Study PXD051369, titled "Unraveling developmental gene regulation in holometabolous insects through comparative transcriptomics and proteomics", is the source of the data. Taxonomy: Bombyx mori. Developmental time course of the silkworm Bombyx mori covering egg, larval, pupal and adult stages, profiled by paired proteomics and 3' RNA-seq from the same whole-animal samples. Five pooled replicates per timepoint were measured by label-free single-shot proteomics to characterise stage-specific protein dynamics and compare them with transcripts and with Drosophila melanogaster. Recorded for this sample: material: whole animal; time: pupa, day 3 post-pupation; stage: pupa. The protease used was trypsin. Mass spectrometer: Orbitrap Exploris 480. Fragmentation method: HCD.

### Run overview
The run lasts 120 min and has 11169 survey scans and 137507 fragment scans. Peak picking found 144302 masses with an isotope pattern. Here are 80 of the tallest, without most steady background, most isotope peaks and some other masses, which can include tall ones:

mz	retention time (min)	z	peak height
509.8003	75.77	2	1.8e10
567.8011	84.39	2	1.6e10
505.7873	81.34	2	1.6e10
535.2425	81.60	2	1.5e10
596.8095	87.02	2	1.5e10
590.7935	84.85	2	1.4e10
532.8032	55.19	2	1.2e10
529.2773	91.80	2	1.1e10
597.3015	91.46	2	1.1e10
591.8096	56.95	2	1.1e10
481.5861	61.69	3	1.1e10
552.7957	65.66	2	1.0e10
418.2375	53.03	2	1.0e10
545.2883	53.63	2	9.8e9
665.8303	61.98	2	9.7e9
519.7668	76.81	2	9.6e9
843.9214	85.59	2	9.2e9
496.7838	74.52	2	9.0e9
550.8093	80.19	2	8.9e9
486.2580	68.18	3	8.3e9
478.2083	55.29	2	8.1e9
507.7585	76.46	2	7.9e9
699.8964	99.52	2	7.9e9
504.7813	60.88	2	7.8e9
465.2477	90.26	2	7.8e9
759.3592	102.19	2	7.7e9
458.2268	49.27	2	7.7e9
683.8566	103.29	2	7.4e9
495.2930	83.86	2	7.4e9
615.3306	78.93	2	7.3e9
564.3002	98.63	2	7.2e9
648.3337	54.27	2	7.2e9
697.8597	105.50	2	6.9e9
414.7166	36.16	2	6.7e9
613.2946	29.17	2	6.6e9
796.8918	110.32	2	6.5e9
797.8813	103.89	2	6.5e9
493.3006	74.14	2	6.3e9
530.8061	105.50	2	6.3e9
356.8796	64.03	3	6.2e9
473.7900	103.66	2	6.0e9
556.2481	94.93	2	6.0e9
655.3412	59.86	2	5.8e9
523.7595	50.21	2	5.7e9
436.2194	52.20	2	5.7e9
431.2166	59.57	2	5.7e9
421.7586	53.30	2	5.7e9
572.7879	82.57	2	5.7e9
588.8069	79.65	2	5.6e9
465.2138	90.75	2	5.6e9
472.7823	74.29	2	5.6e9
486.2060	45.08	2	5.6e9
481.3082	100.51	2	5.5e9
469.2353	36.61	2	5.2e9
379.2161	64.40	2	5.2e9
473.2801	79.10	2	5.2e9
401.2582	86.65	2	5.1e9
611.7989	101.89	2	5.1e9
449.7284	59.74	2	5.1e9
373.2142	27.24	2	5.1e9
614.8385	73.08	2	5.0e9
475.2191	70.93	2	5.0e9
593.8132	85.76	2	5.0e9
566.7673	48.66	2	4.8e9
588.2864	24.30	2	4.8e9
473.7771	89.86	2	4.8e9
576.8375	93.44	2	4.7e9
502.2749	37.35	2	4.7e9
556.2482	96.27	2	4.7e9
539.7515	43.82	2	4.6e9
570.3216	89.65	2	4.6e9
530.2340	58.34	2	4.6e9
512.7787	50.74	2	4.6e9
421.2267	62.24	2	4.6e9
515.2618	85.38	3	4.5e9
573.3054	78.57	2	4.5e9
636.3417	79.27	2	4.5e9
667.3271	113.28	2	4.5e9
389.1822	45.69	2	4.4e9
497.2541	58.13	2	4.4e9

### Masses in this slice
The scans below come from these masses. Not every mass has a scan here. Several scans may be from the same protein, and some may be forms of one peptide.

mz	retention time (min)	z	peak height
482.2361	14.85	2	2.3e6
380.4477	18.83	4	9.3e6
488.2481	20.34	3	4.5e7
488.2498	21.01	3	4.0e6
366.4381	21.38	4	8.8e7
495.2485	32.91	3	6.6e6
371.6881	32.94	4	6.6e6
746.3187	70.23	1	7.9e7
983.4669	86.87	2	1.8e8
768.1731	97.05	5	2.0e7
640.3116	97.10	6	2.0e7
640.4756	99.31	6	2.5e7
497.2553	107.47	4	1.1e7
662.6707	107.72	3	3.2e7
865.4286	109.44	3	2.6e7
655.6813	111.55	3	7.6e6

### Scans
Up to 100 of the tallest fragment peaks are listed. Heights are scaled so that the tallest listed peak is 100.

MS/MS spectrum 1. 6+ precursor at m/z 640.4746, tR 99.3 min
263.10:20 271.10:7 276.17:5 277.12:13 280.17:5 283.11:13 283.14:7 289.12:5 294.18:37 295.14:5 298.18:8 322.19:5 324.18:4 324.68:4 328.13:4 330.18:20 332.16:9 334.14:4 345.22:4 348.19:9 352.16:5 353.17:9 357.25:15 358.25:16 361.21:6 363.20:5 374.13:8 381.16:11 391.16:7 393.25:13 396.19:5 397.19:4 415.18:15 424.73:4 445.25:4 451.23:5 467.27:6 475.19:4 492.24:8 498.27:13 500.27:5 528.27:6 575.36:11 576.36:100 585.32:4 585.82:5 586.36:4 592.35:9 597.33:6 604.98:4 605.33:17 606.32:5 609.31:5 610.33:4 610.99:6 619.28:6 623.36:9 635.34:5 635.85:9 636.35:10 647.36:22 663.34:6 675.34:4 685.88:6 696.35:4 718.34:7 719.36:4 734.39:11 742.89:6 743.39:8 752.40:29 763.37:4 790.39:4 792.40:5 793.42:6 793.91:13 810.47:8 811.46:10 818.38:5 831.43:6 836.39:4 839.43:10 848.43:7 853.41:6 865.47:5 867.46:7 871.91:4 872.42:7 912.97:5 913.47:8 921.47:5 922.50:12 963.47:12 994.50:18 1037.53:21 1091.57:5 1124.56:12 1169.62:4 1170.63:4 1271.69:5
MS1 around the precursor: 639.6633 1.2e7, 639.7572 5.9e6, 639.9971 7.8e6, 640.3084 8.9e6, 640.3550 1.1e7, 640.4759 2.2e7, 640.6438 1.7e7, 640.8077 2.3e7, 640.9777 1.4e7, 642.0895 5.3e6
Likeliest peptide: LTTFFENFEFDASNSVYFSKEEIKN(deam)NHVHDVK picked at isotope +1
ID confidence: 0.80
Alternative assignments: LTTFFENFEFDASNSVYFSKEEIKNN(deam)HVHDVK picked at isotope +1 (confidence 0.05)
Ion assignments under the best match: y16(2+) (994.50) | y4 (498.27) | y8 (963.47) | y6 (734.39) | y14(2+) (839.43) | b3-H2O (298.18) | y15(2+) 13C (913.47) | y7 (848.43) | y7-NH3 (831.43) | y3 (361.21) | b7 (853.41) | y16(3+) (663.34) | y5 (597.33) | y9 (1091.57) | y15(2+) (912.97) | y20(3+) (792.40) | y7(2+) (424.73) | b4-H2O (445.25) | b7-NH3 (836.39) | y17(3+) (696.35) | b5 (610.33) | y19(3+) (763.37)

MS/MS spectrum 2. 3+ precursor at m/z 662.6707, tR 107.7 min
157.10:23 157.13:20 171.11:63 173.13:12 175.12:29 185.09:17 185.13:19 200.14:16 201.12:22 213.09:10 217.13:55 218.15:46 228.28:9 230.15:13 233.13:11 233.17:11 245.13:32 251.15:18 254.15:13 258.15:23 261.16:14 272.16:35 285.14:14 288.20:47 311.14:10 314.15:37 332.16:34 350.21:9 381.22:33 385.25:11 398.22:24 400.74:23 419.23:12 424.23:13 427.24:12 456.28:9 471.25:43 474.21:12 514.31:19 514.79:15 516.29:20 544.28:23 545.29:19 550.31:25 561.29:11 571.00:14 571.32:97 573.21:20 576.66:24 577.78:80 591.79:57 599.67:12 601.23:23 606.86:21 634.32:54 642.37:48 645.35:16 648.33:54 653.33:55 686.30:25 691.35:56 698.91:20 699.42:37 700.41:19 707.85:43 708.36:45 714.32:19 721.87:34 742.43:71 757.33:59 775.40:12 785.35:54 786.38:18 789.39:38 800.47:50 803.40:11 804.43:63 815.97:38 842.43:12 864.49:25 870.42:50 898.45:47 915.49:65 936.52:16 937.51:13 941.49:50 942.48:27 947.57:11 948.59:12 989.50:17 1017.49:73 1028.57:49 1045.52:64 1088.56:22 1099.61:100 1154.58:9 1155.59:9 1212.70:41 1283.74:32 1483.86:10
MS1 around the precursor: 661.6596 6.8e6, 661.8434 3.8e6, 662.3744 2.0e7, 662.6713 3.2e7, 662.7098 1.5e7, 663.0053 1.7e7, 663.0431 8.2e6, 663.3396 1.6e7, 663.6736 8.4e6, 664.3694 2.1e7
Likeliest peptide: M(ox)RD(-h2o)EAIALFHLFYYAK
ID confidence: 0.60
Alternative assignments: M(ox)RDE(-h2o)AIALFHLFYYAK (confidence 0.25); none of these (confidence 0.15)
Ion assignments under the best match: b9 (1045.52) | y6 (804.43) | b10(2+) (591.79) | y5 (691.35) | b11(2+) (648.33) | b7 (785.35) | y7 (941.49) | b8 (898.45) | y2 (218.15) | y7(2+) (471.25) | b12(2+) (721.87) | y3 (381.22) | b5 (601.23) | y4 (544.28) | y2-NH3 (201.12) | y8 (1088.56) | int(FHLF) (545.29) | b6 (714.32) | y2-H2O (200.14) | int(LFY) (424.23) | int(FYY) (474.21) | b13(2+) (803.40)

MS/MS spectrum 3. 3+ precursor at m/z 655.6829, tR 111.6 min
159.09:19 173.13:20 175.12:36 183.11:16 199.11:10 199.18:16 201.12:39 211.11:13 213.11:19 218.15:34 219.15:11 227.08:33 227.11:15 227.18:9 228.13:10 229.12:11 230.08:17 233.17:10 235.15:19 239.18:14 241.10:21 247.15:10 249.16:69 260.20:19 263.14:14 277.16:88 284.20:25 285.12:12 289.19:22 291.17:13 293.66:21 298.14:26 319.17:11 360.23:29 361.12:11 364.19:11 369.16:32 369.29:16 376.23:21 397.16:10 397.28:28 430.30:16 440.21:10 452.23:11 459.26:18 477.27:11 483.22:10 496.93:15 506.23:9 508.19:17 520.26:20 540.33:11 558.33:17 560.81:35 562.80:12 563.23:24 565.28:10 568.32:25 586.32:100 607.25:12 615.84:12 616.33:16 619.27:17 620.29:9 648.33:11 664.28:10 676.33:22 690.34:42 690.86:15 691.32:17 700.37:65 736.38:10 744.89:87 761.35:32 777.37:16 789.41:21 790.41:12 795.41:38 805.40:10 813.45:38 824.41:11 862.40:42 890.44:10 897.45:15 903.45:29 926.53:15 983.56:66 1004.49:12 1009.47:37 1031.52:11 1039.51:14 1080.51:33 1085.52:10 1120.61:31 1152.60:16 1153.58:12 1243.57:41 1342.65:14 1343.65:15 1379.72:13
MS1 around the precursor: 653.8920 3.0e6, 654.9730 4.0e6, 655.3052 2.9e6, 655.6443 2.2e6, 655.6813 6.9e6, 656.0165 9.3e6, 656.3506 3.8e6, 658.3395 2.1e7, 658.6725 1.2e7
Likeliest peptide: IYVTKMQ(deam)DGLINPEAAAK picked at isotope +2
ID confidence: 0.65
Alternative assignments: IYVTKMQDGLINPEAAAK picked at isotope +3 (confidence 0.25)
Ion assignments under the best match: y6 (586.32) | b2 (277.16) | a2 (249.16) | y10 (983.56) | y7 (700.37) | y2-NH3 (201.12) | y8 (813.45) | y2 (218.15) | y4 (360.23) | int(PEA) (298.14) | int(GLI) (284.20) | y6-H2O (568.32) | y3 (289.19) | y6(2+) (293.66) | b3 (376.23) | y9 (926.53) | b4 (477.27) | int(YVT) (364.19) | int(PEAAA) (440.21)

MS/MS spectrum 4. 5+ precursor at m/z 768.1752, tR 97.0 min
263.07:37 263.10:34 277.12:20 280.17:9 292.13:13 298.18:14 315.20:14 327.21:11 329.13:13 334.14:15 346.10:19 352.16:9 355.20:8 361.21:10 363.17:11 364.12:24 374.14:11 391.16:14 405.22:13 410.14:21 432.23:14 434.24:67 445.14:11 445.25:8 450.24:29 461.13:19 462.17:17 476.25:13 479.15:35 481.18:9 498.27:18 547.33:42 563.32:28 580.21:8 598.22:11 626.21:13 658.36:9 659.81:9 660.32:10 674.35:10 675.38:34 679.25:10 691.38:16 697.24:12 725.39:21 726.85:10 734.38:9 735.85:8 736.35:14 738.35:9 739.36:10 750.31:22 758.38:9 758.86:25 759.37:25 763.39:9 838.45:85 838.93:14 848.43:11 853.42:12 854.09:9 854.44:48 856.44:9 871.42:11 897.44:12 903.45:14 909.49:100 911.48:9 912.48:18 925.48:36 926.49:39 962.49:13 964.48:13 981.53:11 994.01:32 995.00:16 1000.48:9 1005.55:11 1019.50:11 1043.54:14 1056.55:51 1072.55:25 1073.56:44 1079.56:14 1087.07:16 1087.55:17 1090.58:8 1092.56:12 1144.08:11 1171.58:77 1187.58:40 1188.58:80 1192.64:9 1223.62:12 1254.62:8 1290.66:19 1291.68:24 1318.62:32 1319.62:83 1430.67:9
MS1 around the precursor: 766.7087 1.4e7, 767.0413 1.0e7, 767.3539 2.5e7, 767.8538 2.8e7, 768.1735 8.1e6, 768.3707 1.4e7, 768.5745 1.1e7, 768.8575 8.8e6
Likeliest peptide: LTTFFENFEFDASNSVYFSKEEIKNNHVHDVK picked at isotope +1
ID confidence: 0.98
Ion assignments: y9-NH3 (1073.56) | y20(2+) (1187.58) | y16(2+) (994.01) | y9-H2O (1072.55) | y15(2+) (912.48) | y4 (498.27) | y18(2+) (1087.07) | y17(2+) (1043.54) | b3-H2O (298.18) | y14(2+) (838.93) | y8 (962.49) | b7 (853.42) | y7 (848.43) | y19(2+) (1144.08) | y3 (361.21) | b6 (739.36) | b8 (1000.48) | y22(3+) (854.09) | y9 (1090.58) | b4-H2O (445.25)

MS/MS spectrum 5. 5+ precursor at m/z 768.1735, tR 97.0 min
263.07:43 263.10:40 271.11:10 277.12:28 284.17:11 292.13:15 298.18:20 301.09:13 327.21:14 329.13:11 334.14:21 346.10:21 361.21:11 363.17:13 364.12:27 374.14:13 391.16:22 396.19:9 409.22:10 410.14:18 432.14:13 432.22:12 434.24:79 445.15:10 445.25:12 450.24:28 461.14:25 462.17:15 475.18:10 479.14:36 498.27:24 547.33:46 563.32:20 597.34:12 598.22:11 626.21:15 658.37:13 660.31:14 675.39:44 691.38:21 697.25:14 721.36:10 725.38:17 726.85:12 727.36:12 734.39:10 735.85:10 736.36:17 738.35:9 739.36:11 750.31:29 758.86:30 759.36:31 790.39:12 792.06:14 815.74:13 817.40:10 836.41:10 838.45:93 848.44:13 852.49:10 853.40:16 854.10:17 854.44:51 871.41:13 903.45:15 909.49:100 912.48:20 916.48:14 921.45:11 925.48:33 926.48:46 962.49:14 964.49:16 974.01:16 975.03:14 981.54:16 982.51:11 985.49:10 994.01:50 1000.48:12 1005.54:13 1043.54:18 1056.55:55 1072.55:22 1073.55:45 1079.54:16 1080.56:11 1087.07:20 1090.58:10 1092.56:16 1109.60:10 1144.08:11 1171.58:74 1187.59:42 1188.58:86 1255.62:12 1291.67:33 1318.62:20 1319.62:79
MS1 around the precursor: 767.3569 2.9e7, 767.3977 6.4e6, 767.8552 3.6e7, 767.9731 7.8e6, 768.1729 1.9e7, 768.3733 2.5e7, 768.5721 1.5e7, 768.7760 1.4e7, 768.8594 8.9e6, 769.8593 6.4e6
Likeliest peptide: LTTFFENFEFDASNSVYFSKEEIKNNHVHDVK picked at isotope +1
ID confidence: 0.99
Ion assignments: y22(3+) 13C (854.44) | y16(2+) (994.01) | y9-NH3 (1073.55) | y20(2+) (1187.59) | y4 (498.27) | y9-H2O (1072.55) | int(FEN) (391.16) | int(FDA) (334.14) | y18(2+) (1087.07) | y15(2+) (912.48) | b3-H2O (298.18) | y17(2+) (1043.54) | y22(3+) (854.10) | b7 (853.40) | y15-H2O(2+) (903.45) | y8 (962.49) | y20(3+) (792.06) | y21(3+) (815.74) | y7 (848.44) | b8 (1000.48) | y5 (597.34) | b4-H2O (445.25) | y19(2+) (1144.08) | y3 (361.21) | b6 (739.36) | b6-H2O (721.36) | y9 (1090.58) | y6 (734.39) | y16-NH3(2+) (985.49) | int(TFF) (396.19)

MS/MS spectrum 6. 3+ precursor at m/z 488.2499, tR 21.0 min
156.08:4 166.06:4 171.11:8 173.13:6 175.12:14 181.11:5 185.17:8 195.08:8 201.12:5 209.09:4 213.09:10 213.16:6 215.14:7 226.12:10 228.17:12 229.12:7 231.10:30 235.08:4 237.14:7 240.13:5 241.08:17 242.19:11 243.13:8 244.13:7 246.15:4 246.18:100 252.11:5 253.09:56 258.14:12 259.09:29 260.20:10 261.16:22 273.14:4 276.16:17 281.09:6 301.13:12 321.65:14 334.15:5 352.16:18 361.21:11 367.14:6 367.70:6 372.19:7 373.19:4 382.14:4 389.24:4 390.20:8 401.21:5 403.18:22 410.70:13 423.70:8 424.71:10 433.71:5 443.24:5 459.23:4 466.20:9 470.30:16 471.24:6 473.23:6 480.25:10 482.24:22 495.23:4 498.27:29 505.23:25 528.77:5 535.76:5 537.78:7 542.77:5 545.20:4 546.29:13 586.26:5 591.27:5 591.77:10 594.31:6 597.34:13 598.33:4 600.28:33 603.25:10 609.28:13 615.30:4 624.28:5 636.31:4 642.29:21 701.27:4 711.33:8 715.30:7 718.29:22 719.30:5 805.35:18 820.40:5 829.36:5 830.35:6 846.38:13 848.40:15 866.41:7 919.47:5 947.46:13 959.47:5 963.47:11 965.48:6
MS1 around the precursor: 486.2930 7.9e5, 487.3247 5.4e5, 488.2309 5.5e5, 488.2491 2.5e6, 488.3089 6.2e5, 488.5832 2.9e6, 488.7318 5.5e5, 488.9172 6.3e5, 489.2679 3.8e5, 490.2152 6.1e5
Likeliest peptide: EEIKN(deam)NHVHDVK
ID confidence: 0.75
Alternative assignments: EEIKNN(deam)HVHDVK (confidence 0.25)
Ion assignments under the best match: y2 (246.18) | b10-H2O(2+) (600.28) | a2 (231.10) | b2 (259.09) | y4 (498.27) | y8(2+) (482.24) | int(VHD) (352.16) | b2-H2O (241.08) | b7-H2O (848.40) | y5 (597.34) | b8-H2O (947.46) | b10(2+) (609.28) | y9(2+) (546.29) | y2-H2O (228.17) | y8 (963.47) | y3 (361.21) | int(N(deam)NHV) (466.20) | b6-H2O (711.33) | y9-NH3(2+) (537.78) | b7 (866.41) | y8-H2O(2+) (473.23) | y6(2+) (367.70) | int(N(deam)NH) (367.14) | b8 (965.48) | b7(2+) (433.71) | b9-H2O(2+) (542.77) | y3(2+) (181.11) | b5 (615.30)

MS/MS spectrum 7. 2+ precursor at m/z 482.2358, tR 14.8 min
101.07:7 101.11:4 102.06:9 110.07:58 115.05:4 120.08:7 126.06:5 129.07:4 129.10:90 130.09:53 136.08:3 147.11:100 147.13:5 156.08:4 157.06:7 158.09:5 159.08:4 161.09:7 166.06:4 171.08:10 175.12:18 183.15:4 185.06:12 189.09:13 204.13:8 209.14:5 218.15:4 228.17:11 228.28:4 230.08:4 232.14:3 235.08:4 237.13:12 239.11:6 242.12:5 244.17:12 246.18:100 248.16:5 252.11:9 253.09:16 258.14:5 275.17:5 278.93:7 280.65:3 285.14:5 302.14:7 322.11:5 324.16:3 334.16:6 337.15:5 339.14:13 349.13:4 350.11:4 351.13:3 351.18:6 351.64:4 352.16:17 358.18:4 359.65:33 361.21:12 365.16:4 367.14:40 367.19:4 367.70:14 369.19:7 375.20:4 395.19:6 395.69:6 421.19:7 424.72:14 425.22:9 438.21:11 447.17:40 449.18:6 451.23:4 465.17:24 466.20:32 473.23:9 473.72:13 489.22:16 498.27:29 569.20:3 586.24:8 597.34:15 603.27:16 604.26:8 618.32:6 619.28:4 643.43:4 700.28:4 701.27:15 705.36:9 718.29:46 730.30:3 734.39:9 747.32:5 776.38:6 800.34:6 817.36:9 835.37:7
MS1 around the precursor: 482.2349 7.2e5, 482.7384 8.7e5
Likeliest peptide: NN(deam)HVHDVK
ID confidence: 0.55
Alternative assignments: N(deam)NHVHDVK (confidence 0.40)
Ion assignments under the best match: y2 (246.18) | y1 (147.11) | y1-H2O (129.10) | immonium H (110.07) | y1-NH3 (130.09) | b6 (718.29) | b3 (367.14) | b6(2+) (359.65) | b4 (466.20) | y4 (498.27) | int(N(deam)HV) (352.16) | b5 (603.27) | int(N(deam)H) (253.09) | int(N(deam)HVH) (489.22) | b6-NH3 (701.27) | y5 (597.34) | y6(2+) (367.70) | precursor-NH3(2+) (473.72) | a3 (339.14) | int(HV) (237.13) | y3 (361.21) | a4 (438.21) | y2-H2O (228.17) | y7(2+) (425.22) | y6 (734.39) | b7 (817.36) | precursor-H2O(2+) (473.23) | b5-NH3 (586.24) | b5(2+) (302.14) | b4-NH3 (449.18) | int(HV-CO) (209.14) | immonium K (101.11) | b3-NH3 (350.11) | int(VHDV) (451.23) | b2 (230.08) | b3-H2O (349.13) | b6-H2O (700.28)

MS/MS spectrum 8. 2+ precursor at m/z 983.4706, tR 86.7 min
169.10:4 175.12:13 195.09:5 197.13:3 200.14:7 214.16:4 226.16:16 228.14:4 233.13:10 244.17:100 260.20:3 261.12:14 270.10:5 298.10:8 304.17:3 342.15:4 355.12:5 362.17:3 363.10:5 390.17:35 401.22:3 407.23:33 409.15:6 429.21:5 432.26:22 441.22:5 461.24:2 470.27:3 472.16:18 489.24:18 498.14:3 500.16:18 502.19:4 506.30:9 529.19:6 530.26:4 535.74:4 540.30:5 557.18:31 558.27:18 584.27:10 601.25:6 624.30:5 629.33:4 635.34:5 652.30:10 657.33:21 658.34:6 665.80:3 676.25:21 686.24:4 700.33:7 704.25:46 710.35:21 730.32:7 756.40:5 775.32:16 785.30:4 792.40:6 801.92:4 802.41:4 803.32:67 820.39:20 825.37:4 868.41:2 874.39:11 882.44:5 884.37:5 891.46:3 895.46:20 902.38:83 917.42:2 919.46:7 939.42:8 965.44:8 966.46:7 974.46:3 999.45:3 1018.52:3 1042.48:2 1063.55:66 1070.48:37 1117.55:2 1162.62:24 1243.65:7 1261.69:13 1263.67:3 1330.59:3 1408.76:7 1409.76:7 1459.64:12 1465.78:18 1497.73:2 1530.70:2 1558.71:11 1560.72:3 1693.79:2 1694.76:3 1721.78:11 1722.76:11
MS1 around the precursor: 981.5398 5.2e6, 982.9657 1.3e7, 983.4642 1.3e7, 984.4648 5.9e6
Likeliest peptide: SDC(cam)HGFVVPAPYEVYPK picked at isotope +1
ID confidence: 0.99
Ion assignments: y2 (244.17) | b8 (902.38) | b7 (803.32) | y9 (1063.55) | b6 (704.25) | b10 (1070.48) | int(PYE) (390.17) | y3 (407.23) | b5 (557.18) | y10 (1162.62) | int(PAPYEV) (657.33) | a6 (676.25) | y7 (895.46) | int(PYEV) (489.24) | y13 (1465.78) | a4 (472.16) | b4 (500.16) | a7 (775.32) | y2-H2O (226.16) | int(PY) (261.12) | y11 (1261.69) | b13 (1459.64) | b14 (1558.71) | b15 (1721.78) | a8 (874.39) | int(PY-CO) (233.13) | int(PYEVY) (652.30) | b11(2+) (584.27) | y4 (506.30) | int(C(cam)H) (298.10) | y12 13C (1409.76) | y12 (1408.76) | b13(2+) (730.32) | a5 (529.19) | b3 (363.10) | int(HG) (195.09) | int(PAPY) (429.21) | b8-H2O (884.37) | y5 (635.34) | int(C(cam)HG) (355.12) | int(C(cam)H-CO) (270.10) | int(HGFV) (441.22) | b7-H2O (785.30) | int(C(cam)HGF) (502.19) | b10(2+) (535.74) | y14(2+) (801.92) | b6-H2O (686.24) | int(PA) (169.10) | int(VP) (197.13) | b12(2+) (665.80) | precursor-NH3(2+) (974.46) | int(GFV) (304.17) | b12 (1330.59) | b9 (999.45) | a10 (1042.48) | a14 (1530.70)

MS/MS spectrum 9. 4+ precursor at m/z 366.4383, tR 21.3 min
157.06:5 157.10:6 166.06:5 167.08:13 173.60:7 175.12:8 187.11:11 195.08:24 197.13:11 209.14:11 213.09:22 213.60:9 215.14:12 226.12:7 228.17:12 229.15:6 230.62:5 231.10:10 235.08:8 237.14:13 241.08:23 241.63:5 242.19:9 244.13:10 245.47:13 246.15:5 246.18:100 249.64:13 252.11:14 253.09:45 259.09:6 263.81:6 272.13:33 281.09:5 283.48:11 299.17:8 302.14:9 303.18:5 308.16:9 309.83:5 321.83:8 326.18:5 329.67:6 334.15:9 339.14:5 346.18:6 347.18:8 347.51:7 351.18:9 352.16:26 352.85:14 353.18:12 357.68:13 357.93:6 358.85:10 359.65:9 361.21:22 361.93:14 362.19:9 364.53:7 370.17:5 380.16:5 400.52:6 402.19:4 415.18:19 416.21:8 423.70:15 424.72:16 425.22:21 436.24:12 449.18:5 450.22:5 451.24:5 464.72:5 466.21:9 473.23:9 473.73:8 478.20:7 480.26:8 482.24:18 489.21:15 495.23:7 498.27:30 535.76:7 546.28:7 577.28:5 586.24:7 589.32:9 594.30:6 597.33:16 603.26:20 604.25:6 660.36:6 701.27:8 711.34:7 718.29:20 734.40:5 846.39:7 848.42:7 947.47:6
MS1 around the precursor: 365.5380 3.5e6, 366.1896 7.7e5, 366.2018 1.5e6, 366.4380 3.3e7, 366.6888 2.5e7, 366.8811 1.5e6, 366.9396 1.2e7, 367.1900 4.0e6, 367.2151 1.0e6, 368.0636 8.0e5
Likeliest peptide: EEIKN(deam)NHVHDVK
ID confidence: 0.65
Alternative assignments: EEIKNN(deam)HVHDVK (confidence 0.30)
Ion assignments under the best match: y2 (246.18) | y4 (498.27) | int(VHD) (352.16) | b2-H2O (241.08) | y3 (361.21) | y8(2+) (482.24) | y7(2+) (424.72) | y5 (597.33) | precursor-H2O(4+) (361.93) | y6(3+) (245.47) | y4(2+) (249.64) | y2-H2O (228.17) | y7(3+) (283.48) | a2 (231.10) | precursor-NH3(4+) (362.19) | int(NHV) (351.18) | y8-H2O(2+) (473.23) | int(N(deam)NHV) (466.21) | y5(2+) (299.17) | y8(3+) (321.83) | y8-NH3(2+) (473.73) | y7-NH3(2+) (416.21) | y4-H2O (480.26) | int(KN(deam)NH) (495.23) | b6-H2O (711.34) | y9(2+) (546.28) | y9(3+) (364.53) | b2 (259.09) | y10-NH3(2+) (594.30) | b8-H2O (947.47) | y2-NH3 (229.15) | y6 (734.40) | b4-H2O(2+) (241.63)

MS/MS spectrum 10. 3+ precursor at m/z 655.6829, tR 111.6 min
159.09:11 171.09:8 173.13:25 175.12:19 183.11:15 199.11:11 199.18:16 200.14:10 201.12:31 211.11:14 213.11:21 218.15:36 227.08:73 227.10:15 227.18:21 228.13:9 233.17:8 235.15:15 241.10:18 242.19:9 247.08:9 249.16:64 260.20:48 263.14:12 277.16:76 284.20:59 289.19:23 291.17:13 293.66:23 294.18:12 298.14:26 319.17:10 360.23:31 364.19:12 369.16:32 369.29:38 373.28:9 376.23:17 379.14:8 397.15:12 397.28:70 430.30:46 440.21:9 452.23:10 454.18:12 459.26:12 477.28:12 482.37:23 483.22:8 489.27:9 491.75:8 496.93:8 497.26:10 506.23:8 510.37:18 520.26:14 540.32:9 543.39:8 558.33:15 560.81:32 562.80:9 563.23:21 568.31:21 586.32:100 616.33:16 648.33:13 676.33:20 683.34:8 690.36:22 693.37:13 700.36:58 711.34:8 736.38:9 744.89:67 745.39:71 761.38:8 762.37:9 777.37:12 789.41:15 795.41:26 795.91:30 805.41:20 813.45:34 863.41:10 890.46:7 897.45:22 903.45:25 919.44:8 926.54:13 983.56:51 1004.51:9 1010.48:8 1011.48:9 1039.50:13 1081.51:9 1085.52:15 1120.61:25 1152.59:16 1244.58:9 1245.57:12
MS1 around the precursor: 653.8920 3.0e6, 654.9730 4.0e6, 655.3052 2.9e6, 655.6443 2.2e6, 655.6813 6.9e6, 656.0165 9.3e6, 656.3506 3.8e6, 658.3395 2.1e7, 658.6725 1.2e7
Likeliest peptide: IYVTKMQ(deam)DGLINPEAAAK picked at isotope +2
ID confidence: 0.65
Alternative assignments: IYVTKMQDGLINPEAAAK picked at isotope +3 (confidence 0.25)
Ion assignments under the best match: y6 (586.32) | b2 (277.16) | a2 (249.16) | int(GLI) (284.20) | y7 (700.36) | y10 (983.56) | y2 (218.15) | y8 (813.45) | y4 (360.23) | y2-NH3 (201.12) | int(PEA) (298.14) | y3 (289.19) | y6(2+) (293.66) | y6-H2O (568.31) | b3 (376.23) | y9 (926.54) | int(YVT) (364.19) | b4 (477.28) | b4-H2O (459.26) | y2-H2O (200.14) | y5 (489.27) | y7-NH3 (683.34)

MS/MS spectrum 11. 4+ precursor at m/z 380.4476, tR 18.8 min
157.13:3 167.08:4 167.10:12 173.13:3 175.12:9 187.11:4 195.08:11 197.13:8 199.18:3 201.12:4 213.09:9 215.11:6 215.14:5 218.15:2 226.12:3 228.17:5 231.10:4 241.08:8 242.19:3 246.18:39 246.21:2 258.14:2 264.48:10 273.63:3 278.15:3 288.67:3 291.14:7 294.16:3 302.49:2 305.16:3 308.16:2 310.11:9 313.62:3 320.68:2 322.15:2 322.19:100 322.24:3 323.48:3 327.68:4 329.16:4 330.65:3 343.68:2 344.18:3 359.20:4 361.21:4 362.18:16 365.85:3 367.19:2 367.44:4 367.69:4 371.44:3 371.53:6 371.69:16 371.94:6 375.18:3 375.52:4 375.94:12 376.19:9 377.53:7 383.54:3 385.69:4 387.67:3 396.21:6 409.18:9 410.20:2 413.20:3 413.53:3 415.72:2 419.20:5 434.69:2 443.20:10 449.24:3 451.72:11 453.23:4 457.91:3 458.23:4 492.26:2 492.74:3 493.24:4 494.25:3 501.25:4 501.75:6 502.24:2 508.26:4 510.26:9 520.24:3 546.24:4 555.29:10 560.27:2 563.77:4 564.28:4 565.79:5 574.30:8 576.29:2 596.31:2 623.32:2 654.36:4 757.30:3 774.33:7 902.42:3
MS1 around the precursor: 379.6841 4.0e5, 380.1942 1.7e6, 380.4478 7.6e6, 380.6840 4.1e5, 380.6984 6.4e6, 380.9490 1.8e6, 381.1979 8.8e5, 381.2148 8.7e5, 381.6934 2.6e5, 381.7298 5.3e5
Likeliest peptide: EEIKNNHVH(cam)DVK
ID confidence: 0.75
Alternative assignments: none of these (confidence 0.25)
Ion assignments: y2 (246.18) | precursor-H2O(4+) (375.94) | y6(3+) (264.48) | y4 (555.29) | precursor-NH3(4+) (376.19) | int(VH(cam)D) (409.18) | y8(2+) (510.26) | y9(2+) (574.30) | b2-H2O (241.08) | y6(2+) (396.21) | y8-NH3(2+) (501.75) | y2-H2O (228.17) | y9-NH3(2+) (565.79) | y3 (361.21) | a2 (231.10) | b11(3+) (458.23) | y8-H2O(2+) (501.25) | int(VH(cam)DV) (508.26) | y5(2+) (327.68) | y7(2+) (453.23) | int(HVH(cam)D) (546.24) | y5 (654.36) | y4(2+) (278.15) | a3 (344.18) | y7(3+) (302.49) | b5-H2O (596.31)

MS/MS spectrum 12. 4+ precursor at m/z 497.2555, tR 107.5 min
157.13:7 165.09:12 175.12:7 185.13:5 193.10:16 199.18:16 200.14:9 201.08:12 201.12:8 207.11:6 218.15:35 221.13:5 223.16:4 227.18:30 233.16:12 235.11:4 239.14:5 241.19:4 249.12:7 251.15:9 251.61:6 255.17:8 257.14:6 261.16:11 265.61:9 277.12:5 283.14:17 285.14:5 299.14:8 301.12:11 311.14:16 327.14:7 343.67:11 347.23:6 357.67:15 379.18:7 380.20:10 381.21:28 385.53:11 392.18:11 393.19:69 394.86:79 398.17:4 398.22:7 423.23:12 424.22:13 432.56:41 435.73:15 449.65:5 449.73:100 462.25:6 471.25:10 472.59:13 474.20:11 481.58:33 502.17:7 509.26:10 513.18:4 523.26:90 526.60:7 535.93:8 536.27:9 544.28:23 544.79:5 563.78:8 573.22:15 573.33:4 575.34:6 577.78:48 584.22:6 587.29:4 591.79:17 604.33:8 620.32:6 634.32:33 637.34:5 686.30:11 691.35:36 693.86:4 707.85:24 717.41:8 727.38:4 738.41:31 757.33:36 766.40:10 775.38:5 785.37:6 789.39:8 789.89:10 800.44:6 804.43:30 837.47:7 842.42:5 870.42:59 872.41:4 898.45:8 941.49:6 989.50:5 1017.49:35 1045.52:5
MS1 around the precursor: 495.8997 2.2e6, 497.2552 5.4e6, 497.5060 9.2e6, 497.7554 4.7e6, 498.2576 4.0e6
Likeliest peptide: M(ox)RD(-h2o)EAIALFHLFYYAK
ID confidence: 0.70
Alternative assignments: M(ox)RDE(-h2o)AIALFHLFYYAK (confidence 0.20)
Ion assignments under the best match: b8(2+) (449.73) | b9(2+) (523.26) | b10(3+) (394.86) | b7(2+) (393.19) | b11(3+) (432.56) | y5 (691.35) | y2 (218.15) | b12(3+) (481.58) | y6 (804.43) | y3 (381.21) | y4 (544.28) | b10(2+) (591.79) | int(FY-CO) (283.14) | int(FY) (311.14) | b6(2+) (357.67) | int(LFY) (424.22) | int(LF-CO) (233.16) | b3(2+) (201.08) | b5(2+) (301.12) | int(LF) (261.16) | int(FYY) (474.20) | y7(2+) (471.25) | y8-NH3(2+) (536.27) | y2-H2O (200.14) | b4(2+) (265.61) | int(HL) (251.15) | y2-NH3 (201.12) | b8 (898.45) | b13(3+) (535.93) | int(YY-CO) (299.14) | int(LFH) (398.22) | int(YY) (327.14) | int(AI-CO) (157.13) | y7 (941.49) | b7 (785.37) | b5-NH3 (584.22) | int(YA-CO) (207.11) | int(FH-CO) (257.14) | b9 (1045.52) | int(AI) (185.13) | int(FH) (285.14) | y8(2+) (544.79) | int(HL-CO) (223.16) | int(YA) (235.11) | b4-NH3 (513.18) | int(LFYY) (587.29)

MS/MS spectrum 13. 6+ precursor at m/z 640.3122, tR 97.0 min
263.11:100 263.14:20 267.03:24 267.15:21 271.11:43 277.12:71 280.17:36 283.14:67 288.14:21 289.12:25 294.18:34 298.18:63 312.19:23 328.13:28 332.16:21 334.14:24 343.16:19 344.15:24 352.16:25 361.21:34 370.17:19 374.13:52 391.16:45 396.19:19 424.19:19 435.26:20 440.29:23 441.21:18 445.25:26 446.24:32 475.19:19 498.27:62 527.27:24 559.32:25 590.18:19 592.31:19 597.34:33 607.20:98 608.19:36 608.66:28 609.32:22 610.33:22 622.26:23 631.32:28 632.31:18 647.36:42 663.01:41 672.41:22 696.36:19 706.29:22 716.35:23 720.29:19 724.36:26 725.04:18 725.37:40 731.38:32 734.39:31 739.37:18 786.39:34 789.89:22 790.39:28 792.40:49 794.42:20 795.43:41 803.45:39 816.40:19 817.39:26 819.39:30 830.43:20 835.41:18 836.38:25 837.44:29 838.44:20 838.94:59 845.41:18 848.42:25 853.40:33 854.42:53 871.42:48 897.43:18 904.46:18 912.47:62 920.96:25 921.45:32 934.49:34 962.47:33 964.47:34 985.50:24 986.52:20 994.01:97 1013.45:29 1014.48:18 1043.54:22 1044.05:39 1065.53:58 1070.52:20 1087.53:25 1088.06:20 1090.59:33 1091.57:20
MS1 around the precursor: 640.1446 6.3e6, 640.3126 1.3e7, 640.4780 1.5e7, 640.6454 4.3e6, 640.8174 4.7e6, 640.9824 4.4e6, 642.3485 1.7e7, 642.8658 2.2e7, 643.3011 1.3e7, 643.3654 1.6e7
Likeliest peptide: LTTFFENFEFDASNSVYFSKEEIKNNHVHDVK picked at isotope +1
ID confidence: 0.95
Ion assignments: y16(2+) (994.01) | b3-H2O (298.18) | y4 (498.27) | y15(2+) (912.47) | y14(2+) (838.94) | int(FEN) (391.16) | int(SNS-H2O) (271.11) | y13(2+) (795.43) | y16(3+) (663.01) | y18(3+) 13C (725.37) | y17(2+) 13C (1044.05) | y3 (361.21) | b7 (853.40) | y9 (1090.59) | y5 (597.34) | y8 (962.47) | y12(2+) (731.38) | y6 (734.39) | y15(3+) (608.66) | b4-H2O (445.25) | int(VHD) (352.16) | int(SNS) (289.12) | y7 (848.42) | b7-NH3 (836.38) | int(FDA) (334.14) | y16-NH3(2+) (985.50) | b5 (610.33) | y17(2+) (1043.54) | y7-H2O (830.43) | b5-H2O (592.31) | int(TFF) (396.19) | int(FFE) (424.19) | b7-H2O (835.41) | y18(3+) (725.04) | b6 (739.37)

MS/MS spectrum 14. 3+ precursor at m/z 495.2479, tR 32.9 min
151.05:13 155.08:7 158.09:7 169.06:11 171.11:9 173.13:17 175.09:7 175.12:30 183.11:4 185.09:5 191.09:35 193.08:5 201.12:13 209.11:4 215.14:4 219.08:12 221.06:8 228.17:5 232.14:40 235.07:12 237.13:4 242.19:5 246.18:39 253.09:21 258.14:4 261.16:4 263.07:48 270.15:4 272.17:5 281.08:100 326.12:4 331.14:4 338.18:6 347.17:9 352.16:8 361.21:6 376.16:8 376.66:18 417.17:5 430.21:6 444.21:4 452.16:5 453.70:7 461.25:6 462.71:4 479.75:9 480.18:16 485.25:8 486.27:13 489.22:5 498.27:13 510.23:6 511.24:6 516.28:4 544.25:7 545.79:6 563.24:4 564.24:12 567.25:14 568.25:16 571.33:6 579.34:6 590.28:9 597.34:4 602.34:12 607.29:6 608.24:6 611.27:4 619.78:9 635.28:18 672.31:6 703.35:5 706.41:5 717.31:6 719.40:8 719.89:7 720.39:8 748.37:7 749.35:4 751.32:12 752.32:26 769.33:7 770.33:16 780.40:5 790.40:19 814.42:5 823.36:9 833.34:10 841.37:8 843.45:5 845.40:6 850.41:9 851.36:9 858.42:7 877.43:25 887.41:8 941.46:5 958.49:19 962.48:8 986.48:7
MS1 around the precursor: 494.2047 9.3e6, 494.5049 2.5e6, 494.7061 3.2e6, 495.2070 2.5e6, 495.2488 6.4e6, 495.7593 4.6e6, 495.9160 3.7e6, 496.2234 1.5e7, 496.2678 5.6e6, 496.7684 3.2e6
Likeliest peptide: EEIKNNHVHDVK with a sodium ion in place of a proton (+21.982 Da); the site is not settled
ID confidence: 0.90
Ion assignments: b2 (281.08) | b2-H2O (263.07) | y2 (246.18) | y4 (498.27) | y10(2+) (602.34) | b10(2+) (619.78) | int(VHD) (352.16) | b7 (887.41) | y8 (962.48) | b8 (986.48) | y9(2+) (545.79) | y3 (361.21) | int(HVHD) (489.22) | y2-H2O (228.17) | b10-NH3(2+) (611.27) | y5 (597.34) | b7(2+) (444.21)

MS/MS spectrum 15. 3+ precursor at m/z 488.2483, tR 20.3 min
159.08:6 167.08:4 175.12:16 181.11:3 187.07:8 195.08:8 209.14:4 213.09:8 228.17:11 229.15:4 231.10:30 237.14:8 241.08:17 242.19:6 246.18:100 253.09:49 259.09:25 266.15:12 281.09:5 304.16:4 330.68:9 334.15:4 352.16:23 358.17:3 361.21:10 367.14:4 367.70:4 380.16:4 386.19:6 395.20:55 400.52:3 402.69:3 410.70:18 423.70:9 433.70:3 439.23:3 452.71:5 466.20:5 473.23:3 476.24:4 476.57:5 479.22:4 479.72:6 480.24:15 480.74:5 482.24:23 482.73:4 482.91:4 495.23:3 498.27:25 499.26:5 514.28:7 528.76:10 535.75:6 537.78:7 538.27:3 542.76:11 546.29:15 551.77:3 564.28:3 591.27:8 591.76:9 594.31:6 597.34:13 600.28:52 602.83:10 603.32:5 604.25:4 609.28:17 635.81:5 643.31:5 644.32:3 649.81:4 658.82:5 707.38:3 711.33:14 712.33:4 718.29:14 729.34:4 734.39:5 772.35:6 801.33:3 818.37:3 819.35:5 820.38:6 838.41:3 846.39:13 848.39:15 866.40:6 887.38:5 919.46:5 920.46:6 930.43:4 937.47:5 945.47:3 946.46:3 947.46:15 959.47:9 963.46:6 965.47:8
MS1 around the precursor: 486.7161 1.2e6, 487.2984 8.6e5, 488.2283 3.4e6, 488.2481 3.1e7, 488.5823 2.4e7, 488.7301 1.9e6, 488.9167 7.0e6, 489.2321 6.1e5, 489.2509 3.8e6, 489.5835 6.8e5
Compared with scan 14, this peptide measures about 21.00 Da lighter. Shared peaks include that scan's y2, y3, y4 and y5. Shifted by that mass, divided by the ion's charge: scan 14's b7 to 866.40, b7(2+) to 433.70, b8 to 965.47, b10(2+) to 609.28.
Likeliest peptide: EEIKNN(deam)HVHDVK
ID confidence: 0.50
Alternative assignments: EEIKN(deam)NHVHDVK (confidence 0.50)
Ion assignments under the best match: y2 (246.18) | b10-H2O(2+) (600.28) | int(N(deam)H) (253.09) | a2 (231.10) | y4 (498.27) | b2 (259.09) | int(N(deam)HV) (352.16) | y8(2+) (482.24) | b2-H2O (241.08) | b10(2+) (609.28) | y9(2+) (546.29) | b7-H2O (848.39) | b8-H2O (947.46) | b6-H2O (711.33) | y5 (597.34) | y2-H2O (228.17) | b9-H2O(2+) (542.76) | y10(2+) (602.83) | y3 (361.21) | int(HV) (237.14) | b8 (965.47) | y9-NH3(2+) (537.78) | y10-NH3(2+) (594.31) | y8 (963.46) | b7 (866.40) | int(IK) (242.19) | b11(2+) (658.82) | y6 (734.39) | b6 (729.34) | y6(2+) (367.70) | b6-NH3 (712.33) | int(HV-CO) (209.14) | int(NN(deam)H) (367.14) | b11-H2O(2+) (649.81) | y2-NH3 (229.15) | int(KNN(deam)H) (495.23) | y8-H2O(2+) (473.23) | b7(2+) (433.70) | int(KNN(deam)) (358.17) | b9(2+) (551.77) | y3(2+) (181.11) | a7 (838.41)

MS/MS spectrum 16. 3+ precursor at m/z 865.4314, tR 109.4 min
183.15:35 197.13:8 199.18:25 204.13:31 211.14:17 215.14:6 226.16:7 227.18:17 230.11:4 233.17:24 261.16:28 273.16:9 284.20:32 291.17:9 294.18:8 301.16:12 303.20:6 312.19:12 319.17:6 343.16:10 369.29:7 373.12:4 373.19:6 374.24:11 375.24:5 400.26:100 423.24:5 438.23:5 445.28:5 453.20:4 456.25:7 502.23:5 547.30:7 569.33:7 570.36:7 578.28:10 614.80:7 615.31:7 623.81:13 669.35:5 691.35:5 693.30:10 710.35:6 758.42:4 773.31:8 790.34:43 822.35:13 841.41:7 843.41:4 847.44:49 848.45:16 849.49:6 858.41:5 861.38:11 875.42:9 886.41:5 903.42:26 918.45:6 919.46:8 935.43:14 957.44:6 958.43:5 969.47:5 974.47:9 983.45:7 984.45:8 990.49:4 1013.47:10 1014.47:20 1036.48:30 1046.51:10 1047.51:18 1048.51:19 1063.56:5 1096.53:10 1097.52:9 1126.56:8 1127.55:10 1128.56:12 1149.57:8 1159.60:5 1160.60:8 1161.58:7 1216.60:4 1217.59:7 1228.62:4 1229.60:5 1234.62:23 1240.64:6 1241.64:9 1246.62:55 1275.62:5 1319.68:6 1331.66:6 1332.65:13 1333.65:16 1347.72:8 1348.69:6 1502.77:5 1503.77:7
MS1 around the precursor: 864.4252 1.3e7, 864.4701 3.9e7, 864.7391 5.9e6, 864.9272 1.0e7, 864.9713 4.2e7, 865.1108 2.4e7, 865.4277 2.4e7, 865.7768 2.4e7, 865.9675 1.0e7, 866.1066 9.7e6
Likeliest peptide: IFLAPKYDDN(deam)GIPLTLEDNWMK
ID confidence: 0.75
Alternative assignments: IFLAPKYDDNGIPLTLEDNWMK picked at isotope +1 (confidence 0.15)
Ion assignments under the best match: y10 (1246.62) | y8 (1036.48) | b2 (261.16) | a2 (233.17) | y7 (935.43) | y10(2+) (623.81) | y6 (822.35) | int(PLT) (312.19) | b3 (374.24) | y5 (693.30) | y4 (578.28) | b9-NH3 (1046.51) | y9 (1149.57) | int(PLT-H2O) (294.18) | b11-H2O (1217.59) | y10-H2O(2+) 13C (615.31) | y10-H2O(2+) (614.80) | b12 (1348.69) | b12-NH3 (1331.66) | int(PLTLED) (669.35) | y10-NH3 (1229.60) | b4 (445.28) | y10-H2O (1228.62)

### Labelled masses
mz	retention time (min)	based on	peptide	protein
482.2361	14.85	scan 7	NN(deam)HVHDVK (site uncertain)	a variant or close relative of SP2
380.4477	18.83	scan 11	EEIKNNHVH(cam)DVK (uncertain)	a variant or close relative of SP2, if the peptide is right
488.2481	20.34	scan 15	EEIKNN(deam)HVHDVK (site uncertain)	a variant or close relative of SP2
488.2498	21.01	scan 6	EEIKN(deam)NHVHDVK (site uncertain)	a variant or close relative of SP2
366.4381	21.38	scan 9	EEIKN(deam)NHVHDVK (site uncertain)	a variant or close relative of SP2
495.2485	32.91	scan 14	EEIKNNHVHDVK and a sodium ion in place of a proton (+21.982 Da), position not fixed by the fragments	a variant or close relative of SP2
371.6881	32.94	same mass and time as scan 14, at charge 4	EEIKNNHVHDVK and a sodium ion in place of a proton (+21.982 Da), position not fixed by the fragments	a variant or close relative of SP2
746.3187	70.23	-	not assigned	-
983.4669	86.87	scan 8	SDC(cam)HGFVVPAPYEVYPK picked at isotope +1	a variant or close relative of SP2
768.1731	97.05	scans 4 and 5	LTTFFENFEFDASNSVYFSKEEIKNNHVHDVK picked at isotope +1	a variant or close relative of SP2
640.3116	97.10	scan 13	LTTFFENFEFDASNSVYFSKEEIKNNHVHDVK picked at isotope +1	a variant or close relative of SP2
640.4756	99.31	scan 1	LTTFFENFEFDASNSVYFSKEEIKN(deam)NHVHDVK picked at isotope +1 (uncertain)	a variant or close relative of SP2
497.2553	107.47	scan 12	M(ox)RD(-h2o)EAIALFHLFYYAK (site uncertain)	a variant or close relative of SP2
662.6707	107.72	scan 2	M(ox)RD(-h2o)EAIALFHLFYYAK (site uncertain)	a variant or close relative of SP2
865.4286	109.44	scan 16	IFLAPKYDDN(deam)GIPLTLEDNWMK (uncertain)	a variant or close relative of SP2
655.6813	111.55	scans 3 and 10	IYVTKMQ(deam)DGLINPEAAAK picked at isotope +2 (uncertain)	a variant or close relative of SP2

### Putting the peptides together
- Scans 1, 2, 3, 4, 5, 6, 7, 8, 9, 10, 12, 13, 14, 15 and 16: 7 peptides of Sex-specific storage-protein 2 (SP2, P20613) or of its close relatives. Scan 11 may belong here too.